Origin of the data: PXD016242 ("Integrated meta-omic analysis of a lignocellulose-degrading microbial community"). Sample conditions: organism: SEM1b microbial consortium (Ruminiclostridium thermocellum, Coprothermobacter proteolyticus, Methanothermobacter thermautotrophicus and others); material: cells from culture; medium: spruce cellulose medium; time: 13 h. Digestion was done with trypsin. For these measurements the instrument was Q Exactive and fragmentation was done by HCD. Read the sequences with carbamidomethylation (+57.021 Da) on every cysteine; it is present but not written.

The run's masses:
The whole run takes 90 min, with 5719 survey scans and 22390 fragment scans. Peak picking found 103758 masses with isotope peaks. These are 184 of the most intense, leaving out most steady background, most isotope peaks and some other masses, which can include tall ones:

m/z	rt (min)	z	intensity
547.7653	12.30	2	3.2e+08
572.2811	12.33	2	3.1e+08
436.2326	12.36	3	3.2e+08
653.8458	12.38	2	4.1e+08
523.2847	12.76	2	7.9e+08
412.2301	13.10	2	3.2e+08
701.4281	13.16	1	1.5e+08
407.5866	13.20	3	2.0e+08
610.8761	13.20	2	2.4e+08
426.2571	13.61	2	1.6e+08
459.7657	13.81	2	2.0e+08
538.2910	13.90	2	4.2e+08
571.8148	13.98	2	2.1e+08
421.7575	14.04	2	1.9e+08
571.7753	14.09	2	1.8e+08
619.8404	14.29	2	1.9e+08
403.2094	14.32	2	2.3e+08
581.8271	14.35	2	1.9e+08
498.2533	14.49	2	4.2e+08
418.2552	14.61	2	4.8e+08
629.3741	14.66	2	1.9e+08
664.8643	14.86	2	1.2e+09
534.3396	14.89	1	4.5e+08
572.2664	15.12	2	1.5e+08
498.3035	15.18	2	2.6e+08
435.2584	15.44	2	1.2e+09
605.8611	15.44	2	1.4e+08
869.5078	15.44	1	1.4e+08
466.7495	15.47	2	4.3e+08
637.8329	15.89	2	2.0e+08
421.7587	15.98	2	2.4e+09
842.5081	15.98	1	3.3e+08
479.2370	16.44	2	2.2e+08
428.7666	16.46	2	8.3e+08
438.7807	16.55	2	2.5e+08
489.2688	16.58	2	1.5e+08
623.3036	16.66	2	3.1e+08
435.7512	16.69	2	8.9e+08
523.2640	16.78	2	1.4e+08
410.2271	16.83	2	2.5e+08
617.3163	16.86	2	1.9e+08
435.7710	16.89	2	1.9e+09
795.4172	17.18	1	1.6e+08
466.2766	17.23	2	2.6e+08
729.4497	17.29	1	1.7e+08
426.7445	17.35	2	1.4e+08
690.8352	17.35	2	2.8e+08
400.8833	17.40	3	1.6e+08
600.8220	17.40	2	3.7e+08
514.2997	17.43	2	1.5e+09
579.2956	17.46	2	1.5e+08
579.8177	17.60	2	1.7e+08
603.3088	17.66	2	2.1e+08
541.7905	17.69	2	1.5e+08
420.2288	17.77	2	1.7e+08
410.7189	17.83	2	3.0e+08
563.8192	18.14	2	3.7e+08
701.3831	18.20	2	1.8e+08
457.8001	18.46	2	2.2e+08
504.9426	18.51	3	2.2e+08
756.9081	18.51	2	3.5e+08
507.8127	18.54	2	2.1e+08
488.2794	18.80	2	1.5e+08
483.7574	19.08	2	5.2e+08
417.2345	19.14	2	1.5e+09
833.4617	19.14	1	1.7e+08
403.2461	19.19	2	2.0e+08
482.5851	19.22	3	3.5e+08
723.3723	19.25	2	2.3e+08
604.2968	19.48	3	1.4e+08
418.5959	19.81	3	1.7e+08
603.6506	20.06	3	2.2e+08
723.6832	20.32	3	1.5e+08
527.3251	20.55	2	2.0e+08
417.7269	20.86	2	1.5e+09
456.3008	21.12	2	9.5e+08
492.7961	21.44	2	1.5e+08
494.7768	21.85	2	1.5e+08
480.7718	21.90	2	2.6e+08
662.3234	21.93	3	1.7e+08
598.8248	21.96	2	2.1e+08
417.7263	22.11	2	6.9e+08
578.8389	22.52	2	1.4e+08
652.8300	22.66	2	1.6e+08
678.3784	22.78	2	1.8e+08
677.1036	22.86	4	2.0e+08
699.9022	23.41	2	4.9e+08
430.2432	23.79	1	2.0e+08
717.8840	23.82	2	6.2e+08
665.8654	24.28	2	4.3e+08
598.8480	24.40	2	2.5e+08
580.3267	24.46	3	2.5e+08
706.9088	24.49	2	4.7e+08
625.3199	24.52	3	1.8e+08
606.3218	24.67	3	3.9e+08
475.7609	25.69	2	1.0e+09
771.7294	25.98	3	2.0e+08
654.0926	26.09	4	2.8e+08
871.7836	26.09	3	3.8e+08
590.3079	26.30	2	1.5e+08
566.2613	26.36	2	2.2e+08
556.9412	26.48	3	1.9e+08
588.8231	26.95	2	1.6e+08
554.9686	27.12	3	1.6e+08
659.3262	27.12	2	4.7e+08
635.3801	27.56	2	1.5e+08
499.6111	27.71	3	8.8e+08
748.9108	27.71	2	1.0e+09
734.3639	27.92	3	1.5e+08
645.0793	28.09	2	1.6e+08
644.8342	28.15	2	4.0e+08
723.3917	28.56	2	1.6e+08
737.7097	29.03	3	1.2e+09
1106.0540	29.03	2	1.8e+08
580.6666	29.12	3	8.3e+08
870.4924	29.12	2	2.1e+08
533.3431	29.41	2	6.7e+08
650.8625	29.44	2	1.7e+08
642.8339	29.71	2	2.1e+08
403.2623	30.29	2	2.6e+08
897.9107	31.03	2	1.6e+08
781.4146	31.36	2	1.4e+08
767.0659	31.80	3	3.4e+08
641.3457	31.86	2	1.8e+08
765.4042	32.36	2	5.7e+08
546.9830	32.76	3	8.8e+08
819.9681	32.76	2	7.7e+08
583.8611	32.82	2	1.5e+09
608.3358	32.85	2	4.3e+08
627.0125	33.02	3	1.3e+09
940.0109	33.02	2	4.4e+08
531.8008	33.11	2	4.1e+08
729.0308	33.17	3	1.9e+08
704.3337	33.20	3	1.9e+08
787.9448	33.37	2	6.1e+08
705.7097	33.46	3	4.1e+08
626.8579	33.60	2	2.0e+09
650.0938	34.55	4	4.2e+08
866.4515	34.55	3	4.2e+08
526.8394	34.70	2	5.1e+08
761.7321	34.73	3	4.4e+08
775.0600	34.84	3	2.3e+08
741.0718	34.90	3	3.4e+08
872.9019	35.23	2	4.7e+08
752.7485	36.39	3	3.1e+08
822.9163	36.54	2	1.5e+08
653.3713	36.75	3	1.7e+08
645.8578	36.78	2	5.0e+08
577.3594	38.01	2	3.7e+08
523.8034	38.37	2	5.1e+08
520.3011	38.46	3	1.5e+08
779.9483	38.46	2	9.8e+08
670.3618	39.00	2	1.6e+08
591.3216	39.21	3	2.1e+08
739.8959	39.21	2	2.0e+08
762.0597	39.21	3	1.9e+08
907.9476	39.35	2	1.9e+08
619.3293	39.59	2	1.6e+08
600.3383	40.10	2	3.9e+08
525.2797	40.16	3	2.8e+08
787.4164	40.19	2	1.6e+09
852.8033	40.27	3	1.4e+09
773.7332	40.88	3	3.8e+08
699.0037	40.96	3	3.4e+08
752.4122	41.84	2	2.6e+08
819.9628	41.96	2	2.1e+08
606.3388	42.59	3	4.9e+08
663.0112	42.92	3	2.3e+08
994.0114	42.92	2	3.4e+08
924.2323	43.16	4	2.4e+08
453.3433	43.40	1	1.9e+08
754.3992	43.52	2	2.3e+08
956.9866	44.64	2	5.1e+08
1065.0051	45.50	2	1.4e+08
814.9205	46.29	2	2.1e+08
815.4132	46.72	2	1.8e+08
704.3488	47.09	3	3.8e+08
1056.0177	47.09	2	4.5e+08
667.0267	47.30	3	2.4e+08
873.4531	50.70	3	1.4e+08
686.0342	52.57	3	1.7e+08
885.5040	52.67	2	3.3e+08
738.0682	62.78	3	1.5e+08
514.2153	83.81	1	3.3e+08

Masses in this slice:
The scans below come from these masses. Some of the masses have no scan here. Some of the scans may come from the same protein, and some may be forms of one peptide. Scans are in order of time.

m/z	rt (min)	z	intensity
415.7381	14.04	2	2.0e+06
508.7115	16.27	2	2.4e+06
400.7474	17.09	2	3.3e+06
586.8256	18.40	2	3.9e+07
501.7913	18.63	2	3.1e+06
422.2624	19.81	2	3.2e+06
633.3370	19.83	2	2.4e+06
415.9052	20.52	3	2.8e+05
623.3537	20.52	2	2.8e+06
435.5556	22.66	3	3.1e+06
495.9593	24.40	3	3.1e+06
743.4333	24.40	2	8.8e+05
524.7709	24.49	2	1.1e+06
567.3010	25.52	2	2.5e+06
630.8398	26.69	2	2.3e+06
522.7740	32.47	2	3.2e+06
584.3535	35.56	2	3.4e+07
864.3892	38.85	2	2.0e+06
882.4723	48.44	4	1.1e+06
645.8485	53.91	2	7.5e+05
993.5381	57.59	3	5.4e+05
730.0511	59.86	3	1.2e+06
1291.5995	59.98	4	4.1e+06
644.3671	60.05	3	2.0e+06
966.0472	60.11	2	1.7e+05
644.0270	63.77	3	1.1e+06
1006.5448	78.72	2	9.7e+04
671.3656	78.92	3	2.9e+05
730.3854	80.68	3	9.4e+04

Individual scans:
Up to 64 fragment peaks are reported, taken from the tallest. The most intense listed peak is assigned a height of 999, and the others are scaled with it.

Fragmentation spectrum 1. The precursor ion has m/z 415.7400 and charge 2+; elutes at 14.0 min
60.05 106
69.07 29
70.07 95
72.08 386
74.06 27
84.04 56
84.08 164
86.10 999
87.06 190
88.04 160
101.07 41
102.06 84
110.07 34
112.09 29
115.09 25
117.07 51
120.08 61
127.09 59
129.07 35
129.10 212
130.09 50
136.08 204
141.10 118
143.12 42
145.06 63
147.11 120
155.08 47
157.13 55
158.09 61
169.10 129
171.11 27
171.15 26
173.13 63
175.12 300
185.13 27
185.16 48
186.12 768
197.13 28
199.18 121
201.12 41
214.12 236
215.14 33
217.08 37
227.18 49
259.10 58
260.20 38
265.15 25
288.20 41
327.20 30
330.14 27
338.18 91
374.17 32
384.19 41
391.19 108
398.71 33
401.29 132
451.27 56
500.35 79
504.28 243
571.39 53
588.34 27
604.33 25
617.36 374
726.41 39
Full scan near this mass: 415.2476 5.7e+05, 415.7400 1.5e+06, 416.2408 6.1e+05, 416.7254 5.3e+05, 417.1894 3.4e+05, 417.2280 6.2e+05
Marked peaks: imm. L/I at 86.10 | a2 at 186.12 | imm. V at 72.08 | y5 at 617.36 | y1 at 175.12 | y4 at 504.28 | b2 at 214.12 | a1 at 87.06 | internal IL-CO at 199.18 | y3 at 391.19 | imm. S at 60.05 | imm. E at 102.06 | internal LS-CO at 173.13 | y1-NH3 at 158.09 | imm. E-H2O at 84.04 | internal IL at 227.18 | internal LS at 201.12 | internal SE at 217.08 | y3-NH3 at 374.17 | b3 at 327.20 | imm. R-NH3 at 112.09
Peptide candidates:
* NVILSER, probability 80%
* other, probability 20%
Protein: PpiC-type peptidyl-prolyl cis-trans isomerase (Cthe_2633, A3DIQ3, Acetivibrio thermocellus), if the peptide is right

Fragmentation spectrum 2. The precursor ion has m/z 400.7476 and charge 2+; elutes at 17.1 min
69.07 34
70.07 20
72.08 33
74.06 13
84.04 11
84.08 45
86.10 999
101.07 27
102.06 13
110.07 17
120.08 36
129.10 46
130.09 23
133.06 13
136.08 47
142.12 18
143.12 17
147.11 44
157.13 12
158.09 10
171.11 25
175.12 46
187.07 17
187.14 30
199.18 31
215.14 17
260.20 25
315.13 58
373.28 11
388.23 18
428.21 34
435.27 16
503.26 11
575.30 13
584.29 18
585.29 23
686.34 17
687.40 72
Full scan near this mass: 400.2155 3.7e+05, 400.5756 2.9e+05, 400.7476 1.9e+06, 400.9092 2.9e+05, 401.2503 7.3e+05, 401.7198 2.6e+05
Marked peaks: imm. L/I at 86.10 | y6 at 687.40 | internal GEQ at 315.13 | y1-H2O at 129.10 | imm. K-NH3 at 84.08 | y1 at 147.11 | b4 at 428.21 | imm. Q at 101.07 | y2 at 260.20 | b2 at 171.11 | y1-NH3 at 130.09 | a2 at 143.12 | internal GE at 187.07 | imm. E at 102.06 | y3 at 373.28 | imm. E-H2O at 84.04
Peptide candidates:
* IGEQLLK, probability 95%
Protein: Probable deoxyuridine 5'-triphosphate nucleotidohydrolase (dut, O27642, Methanothermobacter thermautotrophicus)

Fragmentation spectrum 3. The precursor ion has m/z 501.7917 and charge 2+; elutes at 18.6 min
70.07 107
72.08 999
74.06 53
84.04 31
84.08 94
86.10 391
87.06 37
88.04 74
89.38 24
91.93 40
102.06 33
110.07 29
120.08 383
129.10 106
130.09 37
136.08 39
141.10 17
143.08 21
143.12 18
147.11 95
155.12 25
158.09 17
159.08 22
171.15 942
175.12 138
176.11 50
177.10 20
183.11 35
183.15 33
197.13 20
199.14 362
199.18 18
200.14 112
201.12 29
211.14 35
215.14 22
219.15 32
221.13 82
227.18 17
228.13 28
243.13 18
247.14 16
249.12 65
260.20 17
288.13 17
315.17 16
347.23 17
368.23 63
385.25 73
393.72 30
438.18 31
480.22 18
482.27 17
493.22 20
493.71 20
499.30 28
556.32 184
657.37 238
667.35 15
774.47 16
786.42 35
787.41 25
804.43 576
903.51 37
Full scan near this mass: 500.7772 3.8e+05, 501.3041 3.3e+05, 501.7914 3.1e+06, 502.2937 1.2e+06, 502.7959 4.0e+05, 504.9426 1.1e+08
Marked peaks: imm. V at 72.08 | a2 at 171.15 | y7 at 804.43 | imm. L/I at 86.10 | imm. F at 120.08 | b2 at 199.14 | y6 at 657.37 | y5 at 556.32 | y1 at 175.12 | imm. P at 70.07 | internal FT-CO at 221.13 | y3 at 385.25 | internal FT at 249.12 | y3-NH3 at 368.23 | imm. T at 74.06 | imm. N at 87.06 | y8 at 903.51 | y7-H2O at 786.42 | internal PI at 211.14 | internal PI-CO at 183.15 | internal VF-CO at 219.15 | y7-H2O++ at 393.72 | y4 at 499.30 | y7-NH3 at 787.41 | internal TG at 159.08 | y1-NH3 at 158.09 | y4-NH3 at 482.27 | internal VF at 247.14
Peptide candidates:
* VVFTGNPIR, probability 99%
Protein: UDP-N-acetylglucosamine--N-acetylmuramyl-(pentapeptide) pyrophosphoryl-undecaprenol N-acetylglucosamine transferase (murG, A3DE27, Acetivibrio thermocellus)

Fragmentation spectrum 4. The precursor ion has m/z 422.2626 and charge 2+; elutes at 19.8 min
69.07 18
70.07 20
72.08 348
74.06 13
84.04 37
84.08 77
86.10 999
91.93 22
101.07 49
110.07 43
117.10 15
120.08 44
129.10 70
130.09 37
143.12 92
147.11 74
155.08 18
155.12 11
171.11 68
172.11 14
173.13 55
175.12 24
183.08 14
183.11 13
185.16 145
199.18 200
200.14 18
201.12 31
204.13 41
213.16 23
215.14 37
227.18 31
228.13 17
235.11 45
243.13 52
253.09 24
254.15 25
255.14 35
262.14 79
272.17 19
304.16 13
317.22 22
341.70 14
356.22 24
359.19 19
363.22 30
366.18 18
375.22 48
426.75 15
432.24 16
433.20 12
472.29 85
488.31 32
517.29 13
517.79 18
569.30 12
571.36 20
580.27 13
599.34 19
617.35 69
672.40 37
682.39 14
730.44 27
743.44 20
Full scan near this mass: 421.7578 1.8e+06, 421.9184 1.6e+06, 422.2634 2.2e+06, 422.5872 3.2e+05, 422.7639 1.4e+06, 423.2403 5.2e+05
Marked peaks: imm. L/I at 86.10 | a2 at 199.18 | y2 at 262.14 | imm. K-NH3 at 84.08 | y1 at 147.11 | y1-H2O at 129.10 | y5 at 617.35 | internal LE at 243.13 | y3 at 375.22 | internal LE-CO at 215.14 | y1-NH3 at 130.09 | imm. E-H2O at 84.04 | y4 at 488.31 | b2 at 227.18 | y6 at 730.44 | b3 at 356.22 | y5-H2O at 599.34
Peptide candidates:
* ILEIIDK, probability 40%
* LLEIIDK, probability 40%
* ILELVEK, probability 15%
Protein: Arginine repressor (argR, A3DDM1, Acetivibrio thermocellus), if the peptide is right
Further peaks fit a co-eluting peptide: VATVSLPR, 2+, precursor 421.76. Ions: b2 at 171.11 | y1 at 175.12 | y2 at 272.17 | y4 at 472.29 | y5 at 571.36 | y6 at 672.40 | y7 at 743.44

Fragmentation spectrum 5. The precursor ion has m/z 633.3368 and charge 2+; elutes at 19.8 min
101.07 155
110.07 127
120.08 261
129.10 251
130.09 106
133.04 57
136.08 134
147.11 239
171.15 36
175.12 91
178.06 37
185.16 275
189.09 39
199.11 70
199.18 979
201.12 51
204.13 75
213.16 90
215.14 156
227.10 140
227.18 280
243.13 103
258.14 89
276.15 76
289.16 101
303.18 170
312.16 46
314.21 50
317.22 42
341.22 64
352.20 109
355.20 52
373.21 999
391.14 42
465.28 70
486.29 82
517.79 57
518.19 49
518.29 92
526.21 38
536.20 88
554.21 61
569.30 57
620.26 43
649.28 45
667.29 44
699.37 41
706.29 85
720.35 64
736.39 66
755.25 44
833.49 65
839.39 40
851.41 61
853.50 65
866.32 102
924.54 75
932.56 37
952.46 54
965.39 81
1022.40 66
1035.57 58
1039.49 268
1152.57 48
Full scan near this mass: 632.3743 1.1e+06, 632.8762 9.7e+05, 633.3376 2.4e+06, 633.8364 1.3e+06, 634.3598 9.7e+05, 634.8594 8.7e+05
Marked peaks: y3 at 373.21 | a2 at 199.18 | b2 at 227.18 | y9 at 1039.49 | y1-H2O at 129.10 | y1 at 147.11 | internal PE at 227.10 | imm. Y at 136.08 | y1-NH3 at 130.09 | y2-H2O at 258.14 | y4 at 486.29 | y2 at 276.15 | internal PE-CO at 199.11 | y6 at 736.39 | y7 at 851.41 | y8 at 952.46 | y3-H2O at 355.20 | internal LS at 201.12 | b3 at 314.21 | y10 at 1152.57 | internal STDS at 391.14 | internal ST at 189.09
Peptide candidates:
* ILSTDSYIPEK, probability 99%
Protein: Beta-ketoacyl-acyl-carrier-protein synthase I (Cthe_0130, A3DBP2, Acetivibrio thermocellus)

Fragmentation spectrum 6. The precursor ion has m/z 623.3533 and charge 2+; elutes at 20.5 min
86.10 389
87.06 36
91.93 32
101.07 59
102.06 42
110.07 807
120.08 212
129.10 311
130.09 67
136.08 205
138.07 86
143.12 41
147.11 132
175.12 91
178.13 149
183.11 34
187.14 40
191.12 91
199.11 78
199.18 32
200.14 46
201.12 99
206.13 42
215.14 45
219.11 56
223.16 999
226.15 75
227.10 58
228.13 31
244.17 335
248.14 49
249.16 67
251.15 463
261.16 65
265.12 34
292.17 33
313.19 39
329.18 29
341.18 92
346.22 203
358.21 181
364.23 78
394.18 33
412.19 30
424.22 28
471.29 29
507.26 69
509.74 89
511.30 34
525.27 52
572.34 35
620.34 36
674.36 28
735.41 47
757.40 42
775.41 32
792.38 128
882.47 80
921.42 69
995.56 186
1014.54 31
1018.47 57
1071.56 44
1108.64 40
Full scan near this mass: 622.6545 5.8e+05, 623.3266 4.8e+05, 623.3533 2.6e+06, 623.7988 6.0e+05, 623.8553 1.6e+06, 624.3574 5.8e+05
Marked peaks: a2 at 223.16 | imm. H at 110.07 | b2 at 251.15 | imm. L/I at 86.10 | y2 at 244.17 | y1-H2O at 129.10 | imm. F at 120.08 | imm. Y at 136.08 | b3-H2O at 346.22 | y8 at 995.56 | y3 at 358.21 | y1 at 147.11 | y3-NH3 at 341.18 | y7 at 882.47 | b3 at 364.23 | y2-H2O at 226.15 | y1-NH3 at 130.09 | internal IF at 261.16 | internal IFYT at 525.27 | y6 at 735.41 | internal IN-CO at 200.14 | internal TI at 215.14 | b6-H2O at 757.40 | internal TI-CO at 187.14 | y9 at 1108.64 | imm. N at 87.06 | y5 at 572.34 | b4 at 511.30 | internal YT at 265.12 | internal FYT-H2O at 394.18 | b6 at 775.41 | internal IN at 228.13 | internal FYT at 412.19 | y4 at 471.29 | internal TIN at 329.18 | internal IFY at 424.22 | b5 at 674.36
Peptide candidates:
* HIIFYTINPK, probability 99%
Protein: PpiC-type peptidyl-prolyl cis-trans isomerase (Cthe_2633, A3DIQ3, Acetivibrio thermocellus)

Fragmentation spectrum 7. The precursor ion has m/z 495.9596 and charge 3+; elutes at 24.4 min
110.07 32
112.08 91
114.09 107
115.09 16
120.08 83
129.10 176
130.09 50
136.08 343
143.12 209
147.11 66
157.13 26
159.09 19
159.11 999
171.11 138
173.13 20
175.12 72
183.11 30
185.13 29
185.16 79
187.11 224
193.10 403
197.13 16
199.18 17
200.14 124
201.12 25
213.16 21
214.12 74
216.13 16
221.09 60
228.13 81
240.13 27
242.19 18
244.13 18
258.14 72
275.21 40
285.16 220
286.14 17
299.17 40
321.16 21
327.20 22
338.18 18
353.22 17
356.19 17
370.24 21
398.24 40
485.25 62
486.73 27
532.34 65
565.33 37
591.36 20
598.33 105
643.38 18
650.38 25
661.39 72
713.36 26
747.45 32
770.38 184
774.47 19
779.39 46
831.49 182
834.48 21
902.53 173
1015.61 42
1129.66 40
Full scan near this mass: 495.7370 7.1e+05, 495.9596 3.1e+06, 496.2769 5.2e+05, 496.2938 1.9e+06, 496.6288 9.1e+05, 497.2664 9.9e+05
Marked peaks: a2 at 159.11 | b2 at 187.11 | internal AVN at 285.16 | y8 at 831.49 | y1-H2O at 129.10 | y9 at 902.53 | b3 at 258.14 | y6 at 661.39 | y1 at 147.11 | y5 at 532.34 | y1-NH3 at 130.09 | y10 at 1015.61 | y11 at 1129.66 | internal AVNL at 398.24 | internal NLA at 299.17 | y2 at 275.21 | y11++ at 565.33 | b3-H2O at 240.13 | y13++ at 650.38 | internal VNL at 327.20 | y7 at 774.47 | y6-H2O at 643.38 | internal NLAG at 356.19
Peptide candidates:
* SVAVNLAGIEGSLKK, probability 99%
Protein: Methyl-coenzyme M reductase II subunit beta (mrtB, P21111, Methanothermobacter thermautotrophicus)

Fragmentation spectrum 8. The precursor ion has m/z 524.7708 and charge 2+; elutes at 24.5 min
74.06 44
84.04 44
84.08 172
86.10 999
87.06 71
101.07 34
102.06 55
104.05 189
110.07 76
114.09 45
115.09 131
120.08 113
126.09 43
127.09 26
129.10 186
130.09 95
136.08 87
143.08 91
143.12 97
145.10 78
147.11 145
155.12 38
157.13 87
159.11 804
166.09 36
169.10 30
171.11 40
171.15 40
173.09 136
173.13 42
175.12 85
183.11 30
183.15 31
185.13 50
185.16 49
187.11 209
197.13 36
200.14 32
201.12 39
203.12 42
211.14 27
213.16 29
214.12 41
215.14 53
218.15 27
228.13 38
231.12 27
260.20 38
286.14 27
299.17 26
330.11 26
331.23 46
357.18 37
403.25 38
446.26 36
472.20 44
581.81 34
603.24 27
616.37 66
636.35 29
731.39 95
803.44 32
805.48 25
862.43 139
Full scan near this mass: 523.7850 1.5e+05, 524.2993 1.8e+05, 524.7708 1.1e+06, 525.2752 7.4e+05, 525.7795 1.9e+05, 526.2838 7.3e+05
Marked peaks: imm. L/I at 86.10 | a2 at 159.11 | b2 at 187.11 | imm. M at 104.05 | y1-H2O at 129.10 | imm. K-NH3 at 84.08 | y1 at 147.11 | y8 at 862.43 | internal GI-CO at 143.12 | y1-NH3 at 130.09 | y7 at 731.39 | internal AI-CO at 157.13 | y6 at 616.37 | internal AI at 185.13 | y3 at 331.23 | internal VM-CO at 203.12 | internal GI at 171.11 | y2 at 260.20 | internal GIDA at 357.18 | y4 at 446.26 | b2-H2O at 169.10 | internal DGI at 286.14 | internal VM at 231.12
Peptide candidates:
* SVMDGIDAIK, probability 99%
Protein: N-acetylglucosamine-6-phosphate deacetylase (nagA1, B5YA34, Coprothermobacter proteolyticus)

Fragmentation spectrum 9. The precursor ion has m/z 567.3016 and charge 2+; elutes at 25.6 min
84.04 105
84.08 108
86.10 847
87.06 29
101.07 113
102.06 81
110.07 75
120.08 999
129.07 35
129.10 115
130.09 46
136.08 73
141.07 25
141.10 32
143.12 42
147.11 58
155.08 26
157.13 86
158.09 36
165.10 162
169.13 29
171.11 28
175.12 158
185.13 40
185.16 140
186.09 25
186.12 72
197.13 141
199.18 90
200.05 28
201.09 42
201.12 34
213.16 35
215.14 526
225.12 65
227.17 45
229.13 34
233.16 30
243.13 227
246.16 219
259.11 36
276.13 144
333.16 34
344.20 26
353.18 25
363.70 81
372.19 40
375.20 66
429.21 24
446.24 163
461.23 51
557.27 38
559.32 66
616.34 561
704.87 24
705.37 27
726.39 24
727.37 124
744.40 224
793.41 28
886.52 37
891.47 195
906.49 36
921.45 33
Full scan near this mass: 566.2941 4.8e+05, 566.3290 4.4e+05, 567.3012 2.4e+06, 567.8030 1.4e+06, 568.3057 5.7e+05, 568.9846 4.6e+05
Marked peaks: imm. F at 120.08 | imm. L/I at 86.10 | y6 at 616.34 | a2 at 215.14 | b2 at 243.13 | y7 at 744.40 | y2 at 246.16 | y8 at 891.47 | y4 at 446.24 | y1 at 175.12 | internal FQ at 276.13 | y7-NH3 at 727.37 | imm. Q at 101.07 | imm. E-H2O at 84.04 | internal LA-CO at 157.13 | a1 at 102.06 | y7-H2O++ at 363.70 | y5 at 559.32 | y3 at 375.20 | b2-H2O at 225.12 | internal GL-CO at 143.12 | internal AE at 201.09 | b3-H2O at 372.19 | internal LA at 185.13 | b5-H2O at 557.27 | y1-NH3 at 158.09 | y2-NH3 at 229.13 | internal FQG at 333.16 | internal GL at 171.11 | internal QG at 186.09 | y7-H2O at 726.39
Peptide candidates:
* ELFQGLAEAR, probability 99%
Protein: UDP-N-acetylglucosamine--N-acetylmuramyl-(pentapeptide) pyrophosphoryl-undecaprenol N-acetylglucosamine transferase (murG, A3DE27, Acetivibrio thermocellus)

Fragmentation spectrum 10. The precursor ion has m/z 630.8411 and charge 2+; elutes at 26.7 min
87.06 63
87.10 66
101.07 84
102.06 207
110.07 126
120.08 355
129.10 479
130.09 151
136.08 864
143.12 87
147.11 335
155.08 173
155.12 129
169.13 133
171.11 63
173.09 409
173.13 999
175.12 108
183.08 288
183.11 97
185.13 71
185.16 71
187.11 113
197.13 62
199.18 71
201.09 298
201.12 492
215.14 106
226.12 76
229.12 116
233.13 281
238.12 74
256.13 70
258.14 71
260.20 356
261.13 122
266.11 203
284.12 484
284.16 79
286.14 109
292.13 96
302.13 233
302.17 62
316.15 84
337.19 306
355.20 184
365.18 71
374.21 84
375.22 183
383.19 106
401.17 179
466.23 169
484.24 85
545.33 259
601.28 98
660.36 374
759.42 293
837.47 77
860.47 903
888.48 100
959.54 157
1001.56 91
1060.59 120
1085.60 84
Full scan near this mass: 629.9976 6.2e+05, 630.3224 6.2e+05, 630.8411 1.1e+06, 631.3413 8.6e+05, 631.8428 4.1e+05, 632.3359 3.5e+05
Marked peaks: internal TV-CO at 173.13 | y8 at 860.47 | internal TV at 201.12 | b3-H2O at 284.12 | y1-H2O at 129.10 | a2 at 173.09 | y6 at 660.36 | y2 at 260.20 | y1 at 147.11 | b2 at 201.09 | y7 at 759.42 | b2-H2O at 183.08 | y5 at 545.33 | b3 at 302.13 | a1 at 102.06 | y3 at 375.22 | internal DGLD at 401.17 | y9 at 959.54 | y1-NH3 at 130.09 | y10 at 1060.59 | internal LD at 229.12 | internal DGL at 286.14 | b4-H2O at 383.19 | internal TV-H2O at 183.11 | internal GL-CO at 143.12 | b5-H2O at 484.24 | internal TVD at 316.15 | internal TVT-H2O at 284.16 | internal GL at 171.11 | internal TVT at 302.17
Peptide candidates:
* EATVTVDGLDLK, probability 99%
Protein: Hydrogenase (COPRO5265_0181, B5Y704, Coprothermobacter proteolyticus)

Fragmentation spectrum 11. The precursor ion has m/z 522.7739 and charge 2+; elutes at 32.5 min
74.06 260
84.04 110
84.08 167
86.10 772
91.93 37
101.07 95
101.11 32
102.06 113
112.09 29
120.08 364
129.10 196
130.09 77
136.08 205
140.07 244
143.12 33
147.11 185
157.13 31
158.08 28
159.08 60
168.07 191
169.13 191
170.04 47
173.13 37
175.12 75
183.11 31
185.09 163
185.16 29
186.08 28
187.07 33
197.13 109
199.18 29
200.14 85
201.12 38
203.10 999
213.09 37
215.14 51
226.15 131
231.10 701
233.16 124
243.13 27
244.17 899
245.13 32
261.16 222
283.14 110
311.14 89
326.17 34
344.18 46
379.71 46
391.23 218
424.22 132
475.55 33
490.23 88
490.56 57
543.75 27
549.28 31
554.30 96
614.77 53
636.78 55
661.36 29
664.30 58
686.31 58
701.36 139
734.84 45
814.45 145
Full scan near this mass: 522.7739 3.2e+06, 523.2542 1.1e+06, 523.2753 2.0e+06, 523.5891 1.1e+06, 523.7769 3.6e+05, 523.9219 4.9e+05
Marked peaks: a2 at 203.10 | y2 at 244.17 | imm. L/I at 86.10 | b2 at 231.10 | imm. F at 120.08 | a1 at 74.06 | internal LF at 261.16 | y3 at 391.23 | imm. Y at 136.08 | y1-H2O at 129.10 | y1 at 147.11 | imm. K-NH3 at 84.08 | y6 at 814.45 | y5 at 701.36 | internal LFY at 424.22 | y2-H2O at 226.15 | internal LF-CO at 233.16 | imm. E at 102.06 | imm. E-H2O at 84.04 | internal FY-CO at 283.14 | y4 at 554.30 | internal FY at 311.14 | y1-NH3 at 130.09 | internal EL-CO at 215.14 | b3 at 344.18 | b2-H2O at 213.09 | b3-H2O at 326.17 | imm. K at 101.11 | internal FP at 245.13 | internal EL at 243.13
Peptide candidates:
* TELFYFPK, probability 99%
Protein: Beta-ketoacyl-acyl-carrier-protein synthase I (Cthe_0130, A3DBP2, Acetivibrio thermocellus)

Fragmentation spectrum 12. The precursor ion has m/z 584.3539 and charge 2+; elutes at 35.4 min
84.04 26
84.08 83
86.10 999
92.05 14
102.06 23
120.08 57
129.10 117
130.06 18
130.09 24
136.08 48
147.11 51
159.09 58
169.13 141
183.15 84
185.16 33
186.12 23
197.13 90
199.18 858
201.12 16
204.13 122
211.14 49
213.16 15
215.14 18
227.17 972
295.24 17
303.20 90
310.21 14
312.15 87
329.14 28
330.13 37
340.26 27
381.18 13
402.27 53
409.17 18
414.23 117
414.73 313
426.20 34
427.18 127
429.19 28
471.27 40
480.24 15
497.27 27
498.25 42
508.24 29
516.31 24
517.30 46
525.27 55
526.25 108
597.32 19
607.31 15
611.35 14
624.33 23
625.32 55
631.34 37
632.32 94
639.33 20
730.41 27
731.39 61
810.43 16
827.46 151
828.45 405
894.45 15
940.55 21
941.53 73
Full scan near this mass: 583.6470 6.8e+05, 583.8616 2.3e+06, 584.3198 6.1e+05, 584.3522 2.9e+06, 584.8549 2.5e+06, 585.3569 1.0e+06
Marked peaks: imm. L/I at 86.10 | b2 at 227.17 | a2 at 199.18 | y7 at 828.45 | y7++ at 414.73 | y1-H2O at 129.10 | internal LP-CO at 183.15 | imm. K-NH3 at 84.08 | y8 at 941.53 | y6 at 731.39 | y1 at 147.11 | internal LP at 211.14 | y8++ at 471.27 | b3 at 340.26 | imm. E-H2O at 84.04 | y1-NH3 at 130.09 | imm. E at 102.06 | y7-H2O at 810.43
Peptide candidates:
* LILPLLEDNK, probability 90%
Protein: DUF3866 domain-containing protein (SAMN05660923_02546, A0A1H3CTG9, Tepidimicrobium xylanilyticum)

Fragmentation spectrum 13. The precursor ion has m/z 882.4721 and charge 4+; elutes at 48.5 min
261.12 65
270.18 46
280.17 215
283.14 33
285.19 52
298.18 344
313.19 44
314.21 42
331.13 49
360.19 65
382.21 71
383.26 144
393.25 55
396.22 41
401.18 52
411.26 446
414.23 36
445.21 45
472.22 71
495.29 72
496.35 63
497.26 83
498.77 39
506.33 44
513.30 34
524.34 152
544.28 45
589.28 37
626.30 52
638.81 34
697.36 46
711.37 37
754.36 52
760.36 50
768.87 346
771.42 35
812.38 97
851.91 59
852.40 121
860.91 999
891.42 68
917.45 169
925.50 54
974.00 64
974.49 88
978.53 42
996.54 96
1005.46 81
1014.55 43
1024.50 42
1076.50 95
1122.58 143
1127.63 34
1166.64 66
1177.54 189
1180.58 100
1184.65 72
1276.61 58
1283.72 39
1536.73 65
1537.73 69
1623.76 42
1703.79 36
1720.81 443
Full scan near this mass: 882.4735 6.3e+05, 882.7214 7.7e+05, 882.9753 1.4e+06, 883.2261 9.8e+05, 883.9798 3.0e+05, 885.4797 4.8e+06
Marked peaks: y15++ at 860.91 | internal PSIL at 411.26 | y15 at 1720.81 | y13++ at 768.87 | internal PSI at 298.18 | internal PSI-H2O at 280.17 | y10 at 1177.54 | y16++ at 917.45 | internal PSILI at 524.34 | y20++ at 1122.58 | y15-NH3++ at 852.40 | y14++ at 812.38 | b11-H2O at 996.54 | y9 at 1076.50 | y17++ isotope at 974.49 | y4 at 497.26 | y8 at 1005.46 | b6-H2O at 495.29 | b13 at 1184.65 | y13 isotope at 1537.73 | y7 at 891.42 | b13-H2O at 1166.64 | internal PY at 261.12 | internal PYV at 360.19 | y13 at 1536.73 | y17++ at 974.00 | y15-H2O++ at 851.91 | y11 at 1276.61 | b10-H2O at 925.50 | y5 at 626.30 | a4 at 285.19 | y6 at 754.36 | y13-NH3++ at 760.36 | internal LGV at 270.18 | internal PSPY at 445.21 | internal PSPYV at 544.28 | b4 at 313.19 | b11 at 1014.55 | y14 at 1623.76 | internal ITV at 314.21 | b5-H2O at 396.22 | b14 at 1283.72 | b8-H2O at 711.37 | y10++ at 589.28 | b5 at 414.23 | y15-NH3 at 1703.79 | b6 at 513.30 | y11++ at 638.81 | b12 at 1127.63
Peptide candidates:
* AGAITVSELTALGVPSILIPSPYVTANHQEHNAR, probability 99%
Protein: UDP-N-acetylglucosamine--N-acetylmuramyl-(pentapeptide) pyrophosphoryl-undecaprenol N-acetylglucosamine transferase (murG, A3DE27, Acetivibrio thermocellus)

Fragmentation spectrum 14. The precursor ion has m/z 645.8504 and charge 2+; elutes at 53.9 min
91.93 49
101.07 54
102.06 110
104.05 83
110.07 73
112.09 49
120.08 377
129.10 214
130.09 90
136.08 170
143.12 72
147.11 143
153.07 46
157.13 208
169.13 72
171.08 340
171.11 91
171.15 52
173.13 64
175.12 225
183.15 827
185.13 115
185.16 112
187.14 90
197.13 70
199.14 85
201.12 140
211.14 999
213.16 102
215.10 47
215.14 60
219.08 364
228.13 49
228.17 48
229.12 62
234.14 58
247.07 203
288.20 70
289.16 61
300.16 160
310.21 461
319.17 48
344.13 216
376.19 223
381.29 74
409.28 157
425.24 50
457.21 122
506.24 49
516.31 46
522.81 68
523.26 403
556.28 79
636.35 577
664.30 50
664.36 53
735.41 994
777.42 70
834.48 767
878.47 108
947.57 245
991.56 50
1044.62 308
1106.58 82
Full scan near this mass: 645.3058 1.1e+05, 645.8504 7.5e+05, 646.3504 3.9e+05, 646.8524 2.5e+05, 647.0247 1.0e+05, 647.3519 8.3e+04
Marked peaks: internal PL at 211.14 | y7 at 735.41 | internal PL-CO at 183.15 | y8 at 834.48 | y6 at 636.35 | internal PLV at 310.21 | y5 at 523.26 | imm. F at 120.08 | a2 at 219.08 | y10 at 1044.62 | y9 at 947.57 | y1 at 175.12 | y4 at 376.19 | b3 at 344.13 | b2 at 247.07 | internal PLVV at 409.28 | b4 at 457.21 | internal LV-CO at 185.16 | internal LV at 213.16 | internal VV at 199.14 | imm. M at 104.05 | b5 at 556.28 | y10++ at 522.81 | internal VV-CO at 171.15 | y5-NH3 at 506.24 | imm. R-NH3 at 112.09 | y3 at 319.17
Peptide candidates:
* DMPLVVIFGGSR, probability 99%
Protein: UDP-N-acetylglucosamine--N-acetylmuramyl-(pentapeptide) pyrophosphoryl-undecaprenol N-acetylglucosamine transferase (murG, A3DE27, Acetivibrio thermocellus)

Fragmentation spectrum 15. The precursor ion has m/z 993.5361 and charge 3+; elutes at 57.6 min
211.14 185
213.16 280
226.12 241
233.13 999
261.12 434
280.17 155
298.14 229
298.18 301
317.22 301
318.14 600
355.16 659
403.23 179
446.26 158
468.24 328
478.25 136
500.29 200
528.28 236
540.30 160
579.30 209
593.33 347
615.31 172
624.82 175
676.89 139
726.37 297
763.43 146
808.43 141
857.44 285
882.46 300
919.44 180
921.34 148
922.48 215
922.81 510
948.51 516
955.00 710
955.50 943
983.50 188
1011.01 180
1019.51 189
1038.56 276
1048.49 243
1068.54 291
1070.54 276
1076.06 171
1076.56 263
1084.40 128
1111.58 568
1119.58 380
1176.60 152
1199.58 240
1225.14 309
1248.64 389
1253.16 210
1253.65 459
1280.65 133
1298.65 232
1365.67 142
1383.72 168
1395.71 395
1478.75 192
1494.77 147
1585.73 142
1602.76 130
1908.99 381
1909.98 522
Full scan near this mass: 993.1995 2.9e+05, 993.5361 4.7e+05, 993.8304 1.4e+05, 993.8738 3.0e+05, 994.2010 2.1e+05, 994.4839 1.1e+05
Marked peaks: none
Peptide candidates: unassigned

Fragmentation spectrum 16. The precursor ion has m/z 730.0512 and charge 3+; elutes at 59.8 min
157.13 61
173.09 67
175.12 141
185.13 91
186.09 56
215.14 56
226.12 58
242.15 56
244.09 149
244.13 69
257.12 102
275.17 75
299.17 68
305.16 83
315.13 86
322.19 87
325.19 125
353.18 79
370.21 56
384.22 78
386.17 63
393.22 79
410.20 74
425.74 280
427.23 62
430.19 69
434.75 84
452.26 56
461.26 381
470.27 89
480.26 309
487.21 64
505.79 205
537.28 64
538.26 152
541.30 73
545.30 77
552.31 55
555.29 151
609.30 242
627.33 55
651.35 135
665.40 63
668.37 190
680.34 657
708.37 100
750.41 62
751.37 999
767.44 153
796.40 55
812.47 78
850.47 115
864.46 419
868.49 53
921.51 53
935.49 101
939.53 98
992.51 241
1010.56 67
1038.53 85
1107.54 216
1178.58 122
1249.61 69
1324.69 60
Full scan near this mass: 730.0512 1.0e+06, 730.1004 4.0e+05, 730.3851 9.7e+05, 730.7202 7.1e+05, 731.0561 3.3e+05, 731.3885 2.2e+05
Marked peaks: y7 at 751.37 | y6 at 680.34 | y8 at 864.46 | y4 at 480.26 | y5 at 609.30 | y10 at 992.51 | y11 at 1107.54 | b7 at 668.37 | b8 at 767.44 | b6-NH3 at 538.26 | b6 at 555.29 | internal ADG at 244.09 | y1 at 175.12 | b7-NH3 at 651.35 | y12 at 1178.58 | b9-H2O at 850.47 | b3 at 257.12 | y9 at 935.49 | b10 at 939.53 | internal AL at 185.13 | y2 at 322.19 | internal AADG at 315.13 | y2-NH3 at 305.16 | b4-NH3 at 353.18 | y3 at 393.22 | b5-NH3 at 410.20 | internal TAA at 244.13 | y13 at 1249.61 | internal LGQ at 299.17 | internal TA at 173.09 | b11 at 1010.56 | b6-H2O at 537.28 | b5 at 427.23 | b8-NH3 at 750.41 | internal AL-CO at 157.13 | b15 at 1324.69 | internal TAA-H2O at 226.12 | b4 at 370.21 | b2 at 186.09 | internal QI at 242.15 | b10-H2O at 921.51 | b9 at 868.49
Peptide candidates:
* QGALGQIVTAAADGAIAAESAFR, probability 99%
Protein: Thioredoxin reductase (trxB2, B5Y8V9, Coprothermobacter proteolyticus)

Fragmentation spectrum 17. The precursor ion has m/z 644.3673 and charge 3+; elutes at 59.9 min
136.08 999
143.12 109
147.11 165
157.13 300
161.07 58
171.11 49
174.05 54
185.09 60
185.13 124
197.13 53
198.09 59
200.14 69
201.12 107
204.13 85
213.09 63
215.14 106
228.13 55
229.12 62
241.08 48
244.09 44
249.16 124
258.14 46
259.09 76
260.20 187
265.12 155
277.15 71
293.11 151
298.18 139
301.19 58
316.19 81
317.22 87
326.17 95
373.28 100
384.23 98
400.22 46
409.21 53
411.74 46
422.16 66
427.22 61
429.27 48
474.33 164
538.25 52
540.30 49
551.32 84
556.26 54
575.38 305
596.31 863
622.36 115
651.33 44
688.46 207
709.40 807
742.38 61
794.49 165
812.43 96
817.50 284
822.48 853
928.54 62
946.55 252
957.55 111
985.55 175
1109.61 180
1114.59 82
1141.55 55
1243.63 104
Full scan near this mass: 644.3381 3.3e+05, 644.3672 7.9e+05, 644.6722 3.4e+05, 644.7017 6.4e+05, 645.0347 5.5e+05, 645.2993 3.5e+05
Marked peaks: imm. Y at 136.08 | b5 at 596.31 | b7 at 822.48 | b6 at 709.40 | y5 at 575.38 | y7 at 817.50 | y8 at 946.55 | y6 at 688.46 | y2 at 260.20 | y9 at 1109.61 | b8 at 985.55 | y1 at 147.11 | a7 at 794.49 | y4 at 474.33 | internal YE-CO at 265.12 | internal YE at 293.11 | internal ITT-H2O at 298.18 | internal LY-CO at 249.16 | a8 at 957.55 | internal DI-CO at 201.12 | internal IT at 215.14 | b10 at 1243.63 | y3 at 373.28 | b3 at 384.23 | internal PDI at 326.17 | b9 at 1114.59 | internal ITT at 316.19 | internal EE at 259.09 | internal LY at 277.15 | a2 at 200.14 | internal YEE at 422.16 | internal PD at 213.09 | internal DI at 229.12 | y8-H2O at 928.54 | internal PD-CO at 185.09 | b2 at 228.13 | internal IT-H2O at 197.13 | internal EE-H2O at 241.08 | internal ITTL at 429.27 | b7++ at 411.74
Peptide candidates:
* NLRPDILYEEITTLLK, probability 99%
Protein: UDP-N-acetylglucosamine--N-acetylmuramyl-(pentapeptide) pyrophosphoryl-undecaprenol N-acetylglucosamine transferase (murG, A3DE27, Acetivibrio thermocellus)

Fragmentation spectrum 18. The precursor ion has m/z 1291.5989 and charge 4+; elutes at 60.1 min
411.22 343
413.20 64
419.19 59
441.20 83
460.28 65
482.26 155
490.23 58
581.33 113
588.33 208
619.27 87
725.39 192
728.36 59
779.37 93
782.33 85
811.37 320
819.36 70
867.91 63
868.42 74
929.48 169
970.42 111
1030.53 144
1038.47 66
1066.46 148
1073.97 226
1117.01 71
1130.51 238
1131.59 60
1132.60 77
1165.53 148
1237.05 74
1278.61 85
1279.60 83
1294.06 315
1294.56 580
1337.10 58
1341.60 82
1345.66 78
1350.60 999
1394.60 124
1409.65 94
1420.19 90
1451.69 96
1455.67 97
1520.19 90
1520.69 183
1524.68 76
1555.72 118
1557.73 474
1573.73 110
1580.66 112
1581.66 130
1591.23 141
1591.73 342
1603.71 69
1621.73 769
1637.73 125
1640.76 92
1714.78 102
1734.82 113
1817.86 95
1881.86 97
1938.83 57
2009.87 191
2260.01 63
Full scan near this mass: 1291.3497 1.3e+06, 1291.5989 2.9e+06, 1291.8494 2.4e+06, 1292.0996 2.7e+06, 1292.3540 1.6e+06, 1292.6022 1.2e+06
Marked peaks: none
Peptide candidates: unassigned

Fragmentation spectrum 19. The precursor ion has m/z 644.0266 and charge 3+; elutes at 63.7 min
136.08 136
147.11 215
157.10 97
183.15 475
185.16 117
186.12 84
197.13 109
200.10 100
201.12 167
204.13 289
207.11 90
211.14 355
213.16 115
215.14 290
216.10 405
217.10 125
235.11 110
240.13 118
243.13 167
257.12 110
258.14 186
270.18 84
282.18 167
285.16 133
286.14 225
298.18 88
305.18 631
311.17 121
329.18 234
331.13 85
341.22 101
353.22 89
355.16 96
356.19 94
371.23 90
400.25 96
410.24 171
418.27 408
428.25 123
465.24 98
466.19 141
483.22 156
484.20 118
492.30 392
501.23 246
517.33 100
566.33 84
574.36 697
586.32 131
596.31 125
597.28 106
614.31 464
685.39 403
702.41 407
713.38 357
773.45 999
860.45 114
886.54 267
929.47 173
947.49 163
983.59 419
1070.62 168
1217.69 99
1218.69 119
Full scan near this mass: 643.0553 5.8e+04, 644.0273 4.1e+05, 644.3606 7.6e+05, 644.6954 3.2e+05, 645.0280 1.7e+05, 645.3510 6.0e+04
Marked peaks: none
Peptide candidates: no peptide assigned

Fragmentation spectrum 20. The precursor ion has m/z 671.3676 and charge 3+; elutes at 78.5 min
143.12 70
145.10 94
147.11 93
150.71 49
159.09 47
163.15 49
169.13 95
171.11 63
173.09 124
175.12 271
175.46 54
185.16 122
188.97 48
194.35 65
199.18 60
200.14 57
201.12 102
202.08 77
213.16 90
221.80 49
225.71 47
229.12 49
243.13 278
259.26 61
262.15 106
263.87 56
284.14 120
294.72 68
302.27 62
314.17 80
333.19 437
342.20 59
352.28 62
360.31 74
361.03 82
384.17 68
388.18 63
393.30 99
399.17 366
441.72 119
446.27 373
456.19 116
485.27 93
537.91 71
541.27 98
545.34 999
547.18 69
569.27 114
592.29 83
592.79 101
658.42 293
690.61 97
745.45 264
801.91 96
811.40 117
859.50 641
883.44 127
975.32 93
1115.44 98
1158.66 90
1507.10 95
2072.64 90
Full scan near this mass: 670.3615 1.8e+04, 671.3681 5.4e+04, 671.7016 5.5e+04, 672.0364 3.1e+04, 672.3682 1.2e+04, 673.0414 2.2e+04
Marked peaks: y5 at 545.34 | y8 at 859.50 | y3 at 333.19 | y4 at 446.27 | internal PWD at 399.17 | y6 at 658.42 | internal LE at 243.13 | y1 at 175.12 | y7 at 745.45 | b2 at 173.09 | internal IV-CO at 185.16 | internal PW at 284.14 | internal PWDG at 456.19 | internal PWDGI at 569.27 | y2 at 262.15 | internal SI at 201.12 | a2 at 145.10 | internal IV at 213.16 | internal LEA at 314.17 | internal NS at 202.08 | internal GI-CO at 143.12 | internal GI at 171.11 | imm. W at 159.09
Peptide candidates:
* TAPWDGILEAVNSIVIASR, probability 99%
Protein: N-acetylglucosamine-6-phosphate deacetylase (nagA1, B5YA34, Coprothermobacter proteolyticus)

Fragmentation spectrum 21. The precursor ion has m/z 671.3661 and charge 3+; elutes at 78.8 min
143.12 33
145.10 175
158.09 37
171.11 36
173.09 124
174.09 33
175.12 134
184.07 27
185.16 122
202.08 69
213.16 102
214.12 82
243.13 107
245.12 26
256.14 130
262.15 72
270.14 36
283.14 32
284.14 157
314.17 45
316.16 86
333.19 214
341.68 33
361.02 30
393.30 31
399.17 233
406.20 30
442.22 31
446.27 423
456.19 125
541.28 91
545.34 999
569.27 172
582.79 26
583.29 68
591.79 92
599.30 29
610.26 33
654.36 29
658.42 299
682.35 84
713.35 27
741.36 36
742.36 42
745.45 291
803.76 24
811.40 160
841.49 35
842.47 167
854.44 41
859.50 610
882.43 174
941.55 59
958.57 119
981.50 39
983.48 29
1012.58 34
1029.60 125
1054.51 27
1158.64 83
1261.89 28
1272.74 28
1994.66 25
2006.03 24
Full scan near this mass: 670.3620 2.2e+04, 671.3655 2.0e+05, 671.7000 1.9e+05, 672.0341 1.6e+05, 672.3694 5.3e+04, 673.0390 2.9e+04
Same precursor as scan 20 and at about the same time. The peaks in common include that scan's y1, y2, y3, y4, y5, y6, y7 and y8.
Marked peaks: y5 at 545.34 | y8 at 859.50 | y4 at 446.27 | y6 at 658.42 | y7 at 745.45 | internal PWD at 399.17 | y3 at 333.19 | a2 at 145.10 | internal PWDGI at 569.27 | y8-NH3 at 842.47 | internal PW at 284.14 | y1 at 175.12 | internal PW-CO at 256.14 | internal PWDG at 456.19 | y10 at 1029.60 | b2 at 173.09 | internal IV-CO at 185.16 | y9 at 958.57 | internal LE at 243.13 | internal IV at 213.16 | y3-NH3 at 316.16 | internal PWDGIL at 682.35 | y11 at 1158.64 | internal VN at 214.12 | y2 at 262.15 | internal NS at 202.08 | internal LEA at 314.17 | b8 at 854.44 | y1-NH3 at 158.09 | b7 at 741.36 | b3 at 270.14 | internal GI at 171.11 | y8-H2O at 841.49 | y10-NH3 at 1012.58 | internal NS-CO at 174.09 | internal GI-CO at 143.12 | b6-H2O at 610.26 | b9 at 983.48 | b10 at 1054.51 | internal NS-H2O at 184.07 | y2-NH3 at 245.12
Peptide candidates:
* TAPWDGILEAVNSIVIASR, probability 99%
Protein: N-acetylglucosamine-6-phosphate deacetylase (nagA1, B5YA34, Coprothermobacter proteolyticus)

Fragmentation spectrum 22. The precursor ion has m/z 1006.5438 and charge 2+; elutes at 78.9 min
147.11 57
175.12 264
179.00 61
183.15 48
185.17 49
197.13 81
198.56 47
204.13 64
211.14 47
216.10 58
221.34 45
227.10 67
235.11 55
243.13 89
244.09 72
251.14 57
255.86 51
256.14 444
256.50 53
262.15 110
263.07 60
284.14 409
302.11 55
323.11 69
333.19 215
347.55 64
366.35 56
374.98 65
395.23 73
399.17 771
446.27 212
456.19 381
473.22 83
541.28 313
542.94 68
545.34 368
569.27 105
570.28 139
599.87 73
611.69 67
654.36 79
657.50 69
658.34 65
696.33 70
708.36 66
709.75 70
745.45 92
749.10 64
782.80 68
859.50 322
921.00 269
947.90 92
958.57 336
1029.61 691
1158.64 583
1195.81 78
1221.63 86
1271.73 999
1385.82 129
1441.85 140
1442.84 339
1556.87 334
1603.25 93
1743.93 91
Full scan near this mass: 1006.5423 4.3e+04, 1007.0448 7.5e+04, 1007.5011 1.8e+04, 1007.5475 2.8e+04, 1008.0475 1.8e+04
The same neutral mass as scan 21, in a different charge state and at about the same time. Recurring here: scan 21's y3, y4, y5, y7, y8, y9, y10 and y11.
Marked peaks: y12 at 1271.73 | internal PWD at 399.17 | y10 at 1029.61 | y11 at 1158.64 | internal PW-CO at 256.14 | internal PW at 284.14 | internal PWDG at 456.19 | y5 at 545.34 | y9 at 958.57 | y15 at 1556.87 | y8 at 859.50 | y1 at 175.12 | y3 at 333.19 | y4 at 446.27 | y14 at 1441.85 | y2 at 262.15 | internal PWDGI at 569.27 | y7 at 745.45 | internal LE at 243.13 | internal WD at 302.11
Peptide candidates:
* TAPWDGILEAVNSIVIASR, probability 99%
Protein: N-acetylglucosamine-6-phosphate deacetylase (nagA1, B5YA34, Coprothermobacter proteolyticus)

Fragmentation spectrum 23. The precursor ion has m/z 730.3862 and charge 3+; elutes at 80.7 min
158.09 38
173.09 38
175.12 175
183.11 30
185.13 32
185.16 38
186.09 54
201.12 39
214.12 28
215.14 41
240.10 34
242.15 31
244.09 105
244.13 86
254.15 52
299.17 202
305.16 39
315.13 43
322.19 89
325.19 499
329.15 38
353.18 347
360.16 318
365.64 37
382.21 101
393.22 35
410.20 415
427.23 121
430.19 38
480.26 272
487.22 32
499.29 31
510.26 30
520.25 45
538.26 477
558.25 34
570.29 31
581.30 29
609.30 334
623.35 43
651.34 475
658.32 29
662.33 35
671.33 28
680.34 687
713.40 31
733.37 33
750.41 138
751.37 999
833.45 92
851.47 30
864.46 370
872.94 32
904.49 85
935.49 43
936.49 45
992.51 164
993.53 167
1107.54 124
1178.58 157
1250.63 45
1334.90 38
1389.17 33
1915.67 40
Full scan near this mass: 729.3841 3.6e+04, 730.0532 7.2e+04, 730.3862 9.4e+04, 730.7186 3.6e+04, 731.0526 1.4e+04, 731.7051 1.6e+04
Marked peaks: y7 at 751.37 | y6 at 680.34 | b6-NH3 at 538.26 | b7-NH3 at 651.34 | b5-NH3 at 410.20 | y8 at 864.46 | b4-NH3 at 353.18 | y5 at 609.30 | y4 at 480.26 | internal LGQ at 299.17 | y1 at 175.12 | b11-NH3 at 993.53 | y10 at 992.51 | y12 at 1178.58 | b8-NH3 at 750.41 | y11 at 1107.54 | b5 at 427.23 | internal ADG at 244.09 | y2 at 322.19 | internal TAA at 244.13 | b2 at 186.09 | y9 isotope at 936.49 | y9 at 935.49 | internal AADG at 315.13 | y2-NH3 at 305.16 | internal VT at 201.12 | a2 at 158.09 | internal AAAD at 329.15 | internal TA at 173.09 | y3 at 393.22 | y6-H2O at 662.33 | b3-NH3 at 240.10 | y7-H2O at 733.37 | internal AL at 185.13 | y18-NH3++ at 872.94 | internal QI at 242.15 | b9-NH3 at 851.47 | internal VT-H2O at 183.11 | internal AAA at 214.12
Peptide candidates:
* QGALGQIVTAAADGAIAAESAFR isolated at M+1, probability 98%
Protein: Thioredoxin reductase (trxB2, B5Y8V9, Coprothermobacter proteolyticus)

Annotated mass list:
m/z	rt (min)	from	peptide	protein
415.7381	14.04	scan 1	NVILSER (uncertain)	PpiC-type peptidyl-prolyl cis-trans isomerase (A3DIQ3), if the peptide is right
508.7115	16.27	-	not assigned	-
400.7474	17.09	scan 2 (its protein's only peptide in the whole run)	IGEQLLK	dut (rests on one peptide)
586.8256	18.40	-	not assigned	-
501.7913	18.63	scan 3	VVFTGNPIR	murG
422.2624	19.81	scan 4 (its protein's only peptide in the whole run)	ILEIIDK (only a guess)	argR, if the peptide is right (rests on one peptide)
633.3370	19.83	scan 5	ILSTDSYIPEK	Beta-ketoacyl-acyl-carrier-protein synthase I (A3DBP2)
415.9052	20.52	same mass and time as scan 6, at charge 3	HIIFYTINPK	PpiC-type peptidyl-prolyl cis-trans isomerase (A3DIQ3)
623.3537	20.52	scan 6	HIIFYTINPK	PpiC-type peptidyl-prolyl cis-trans isomerase (A3DIQ3)
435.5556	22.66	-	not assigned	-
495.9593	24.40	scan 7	SVAVNLAGIEGSLKK	mrtB
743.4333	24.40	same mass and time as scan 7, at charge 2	SVAVNLAGIEGSLKK	mrtB
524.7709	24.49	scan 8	SVMDGIDAIK	nagA1
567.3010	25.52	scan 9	ELFQGLAEAR	murG
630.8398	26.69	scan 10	EATVTVDGLDLK	Hydrogenase (B5Y704)
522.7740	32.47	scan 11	TELFYFPK	Beta-ketoacyl-acyl-carrier-protein synthase I (A3DBP2)
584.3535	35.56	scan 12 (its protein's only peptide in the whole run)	LILPLLEDNK	DUF3866 domain-containing protein (A0A1H3CTG9) (rests on one peptide)
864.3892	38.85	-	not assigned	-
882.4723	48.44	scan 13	AGAITVSELTALGVPSILIPSPYVTANHQEHNAR	murG
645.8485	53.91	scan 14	DMPLVVIFGGSR	murG
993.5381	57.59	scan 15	not assigned	-
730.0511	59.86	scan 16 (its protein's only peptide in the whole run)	QGALGQIVTAAADGAIAAESAFR	trxB2 (rests on one peptide)
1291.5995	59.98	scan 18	not assigned	-
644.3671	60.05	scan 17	NLRPDILYEEITTLLK	murG
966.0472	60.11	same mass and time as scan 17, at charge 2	NLRPDILYEEITTLLK	murG
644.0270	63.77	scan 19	not assigned	-
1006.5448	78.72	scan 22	TAPWDGILEAVNSIVIASR	nagA1
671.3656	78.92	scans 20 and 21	TAPWDGILEAVNSIVIASR	nagA1
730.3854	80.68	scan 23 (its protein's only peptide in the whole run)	QGALGQIVTAAADGAIAAESAFR isolated at M+1	trxB2 (rests on one peptide)

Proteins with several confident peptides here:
- Scans 3, 9, 13, 14 and 17: 5 peptides of UDP-N-acetylglucosamine--N-acetylmuramyl-(pentapeptide) pyrophosphoryl-undecaprenol N-acetylglucosamine transferase (murG, A3DE27, Acetivibrio thermocellus). These scans cover residues 76-85, 158-166, 186-197, 268-301 and 316-331 of its 369 residues.
- Scans 5 and 11: 2 peptides of Beta-ketoacyl-acyl-carrier-protein synthase I (Cthe_0130, A3DBP2, Acetivibrio thermocellus). These scans cover residues 2-9 and 21-31 of its 344 residues.
- Scans 8, 20, 21 and 22: 2 peptides of N-acetylglucosamine-6-phosphate deacetylase (nagA1, B5YA34, Coprothermobacter proteolyticus). These scans cover residues 20-29 and 49-67 of its 310 residues.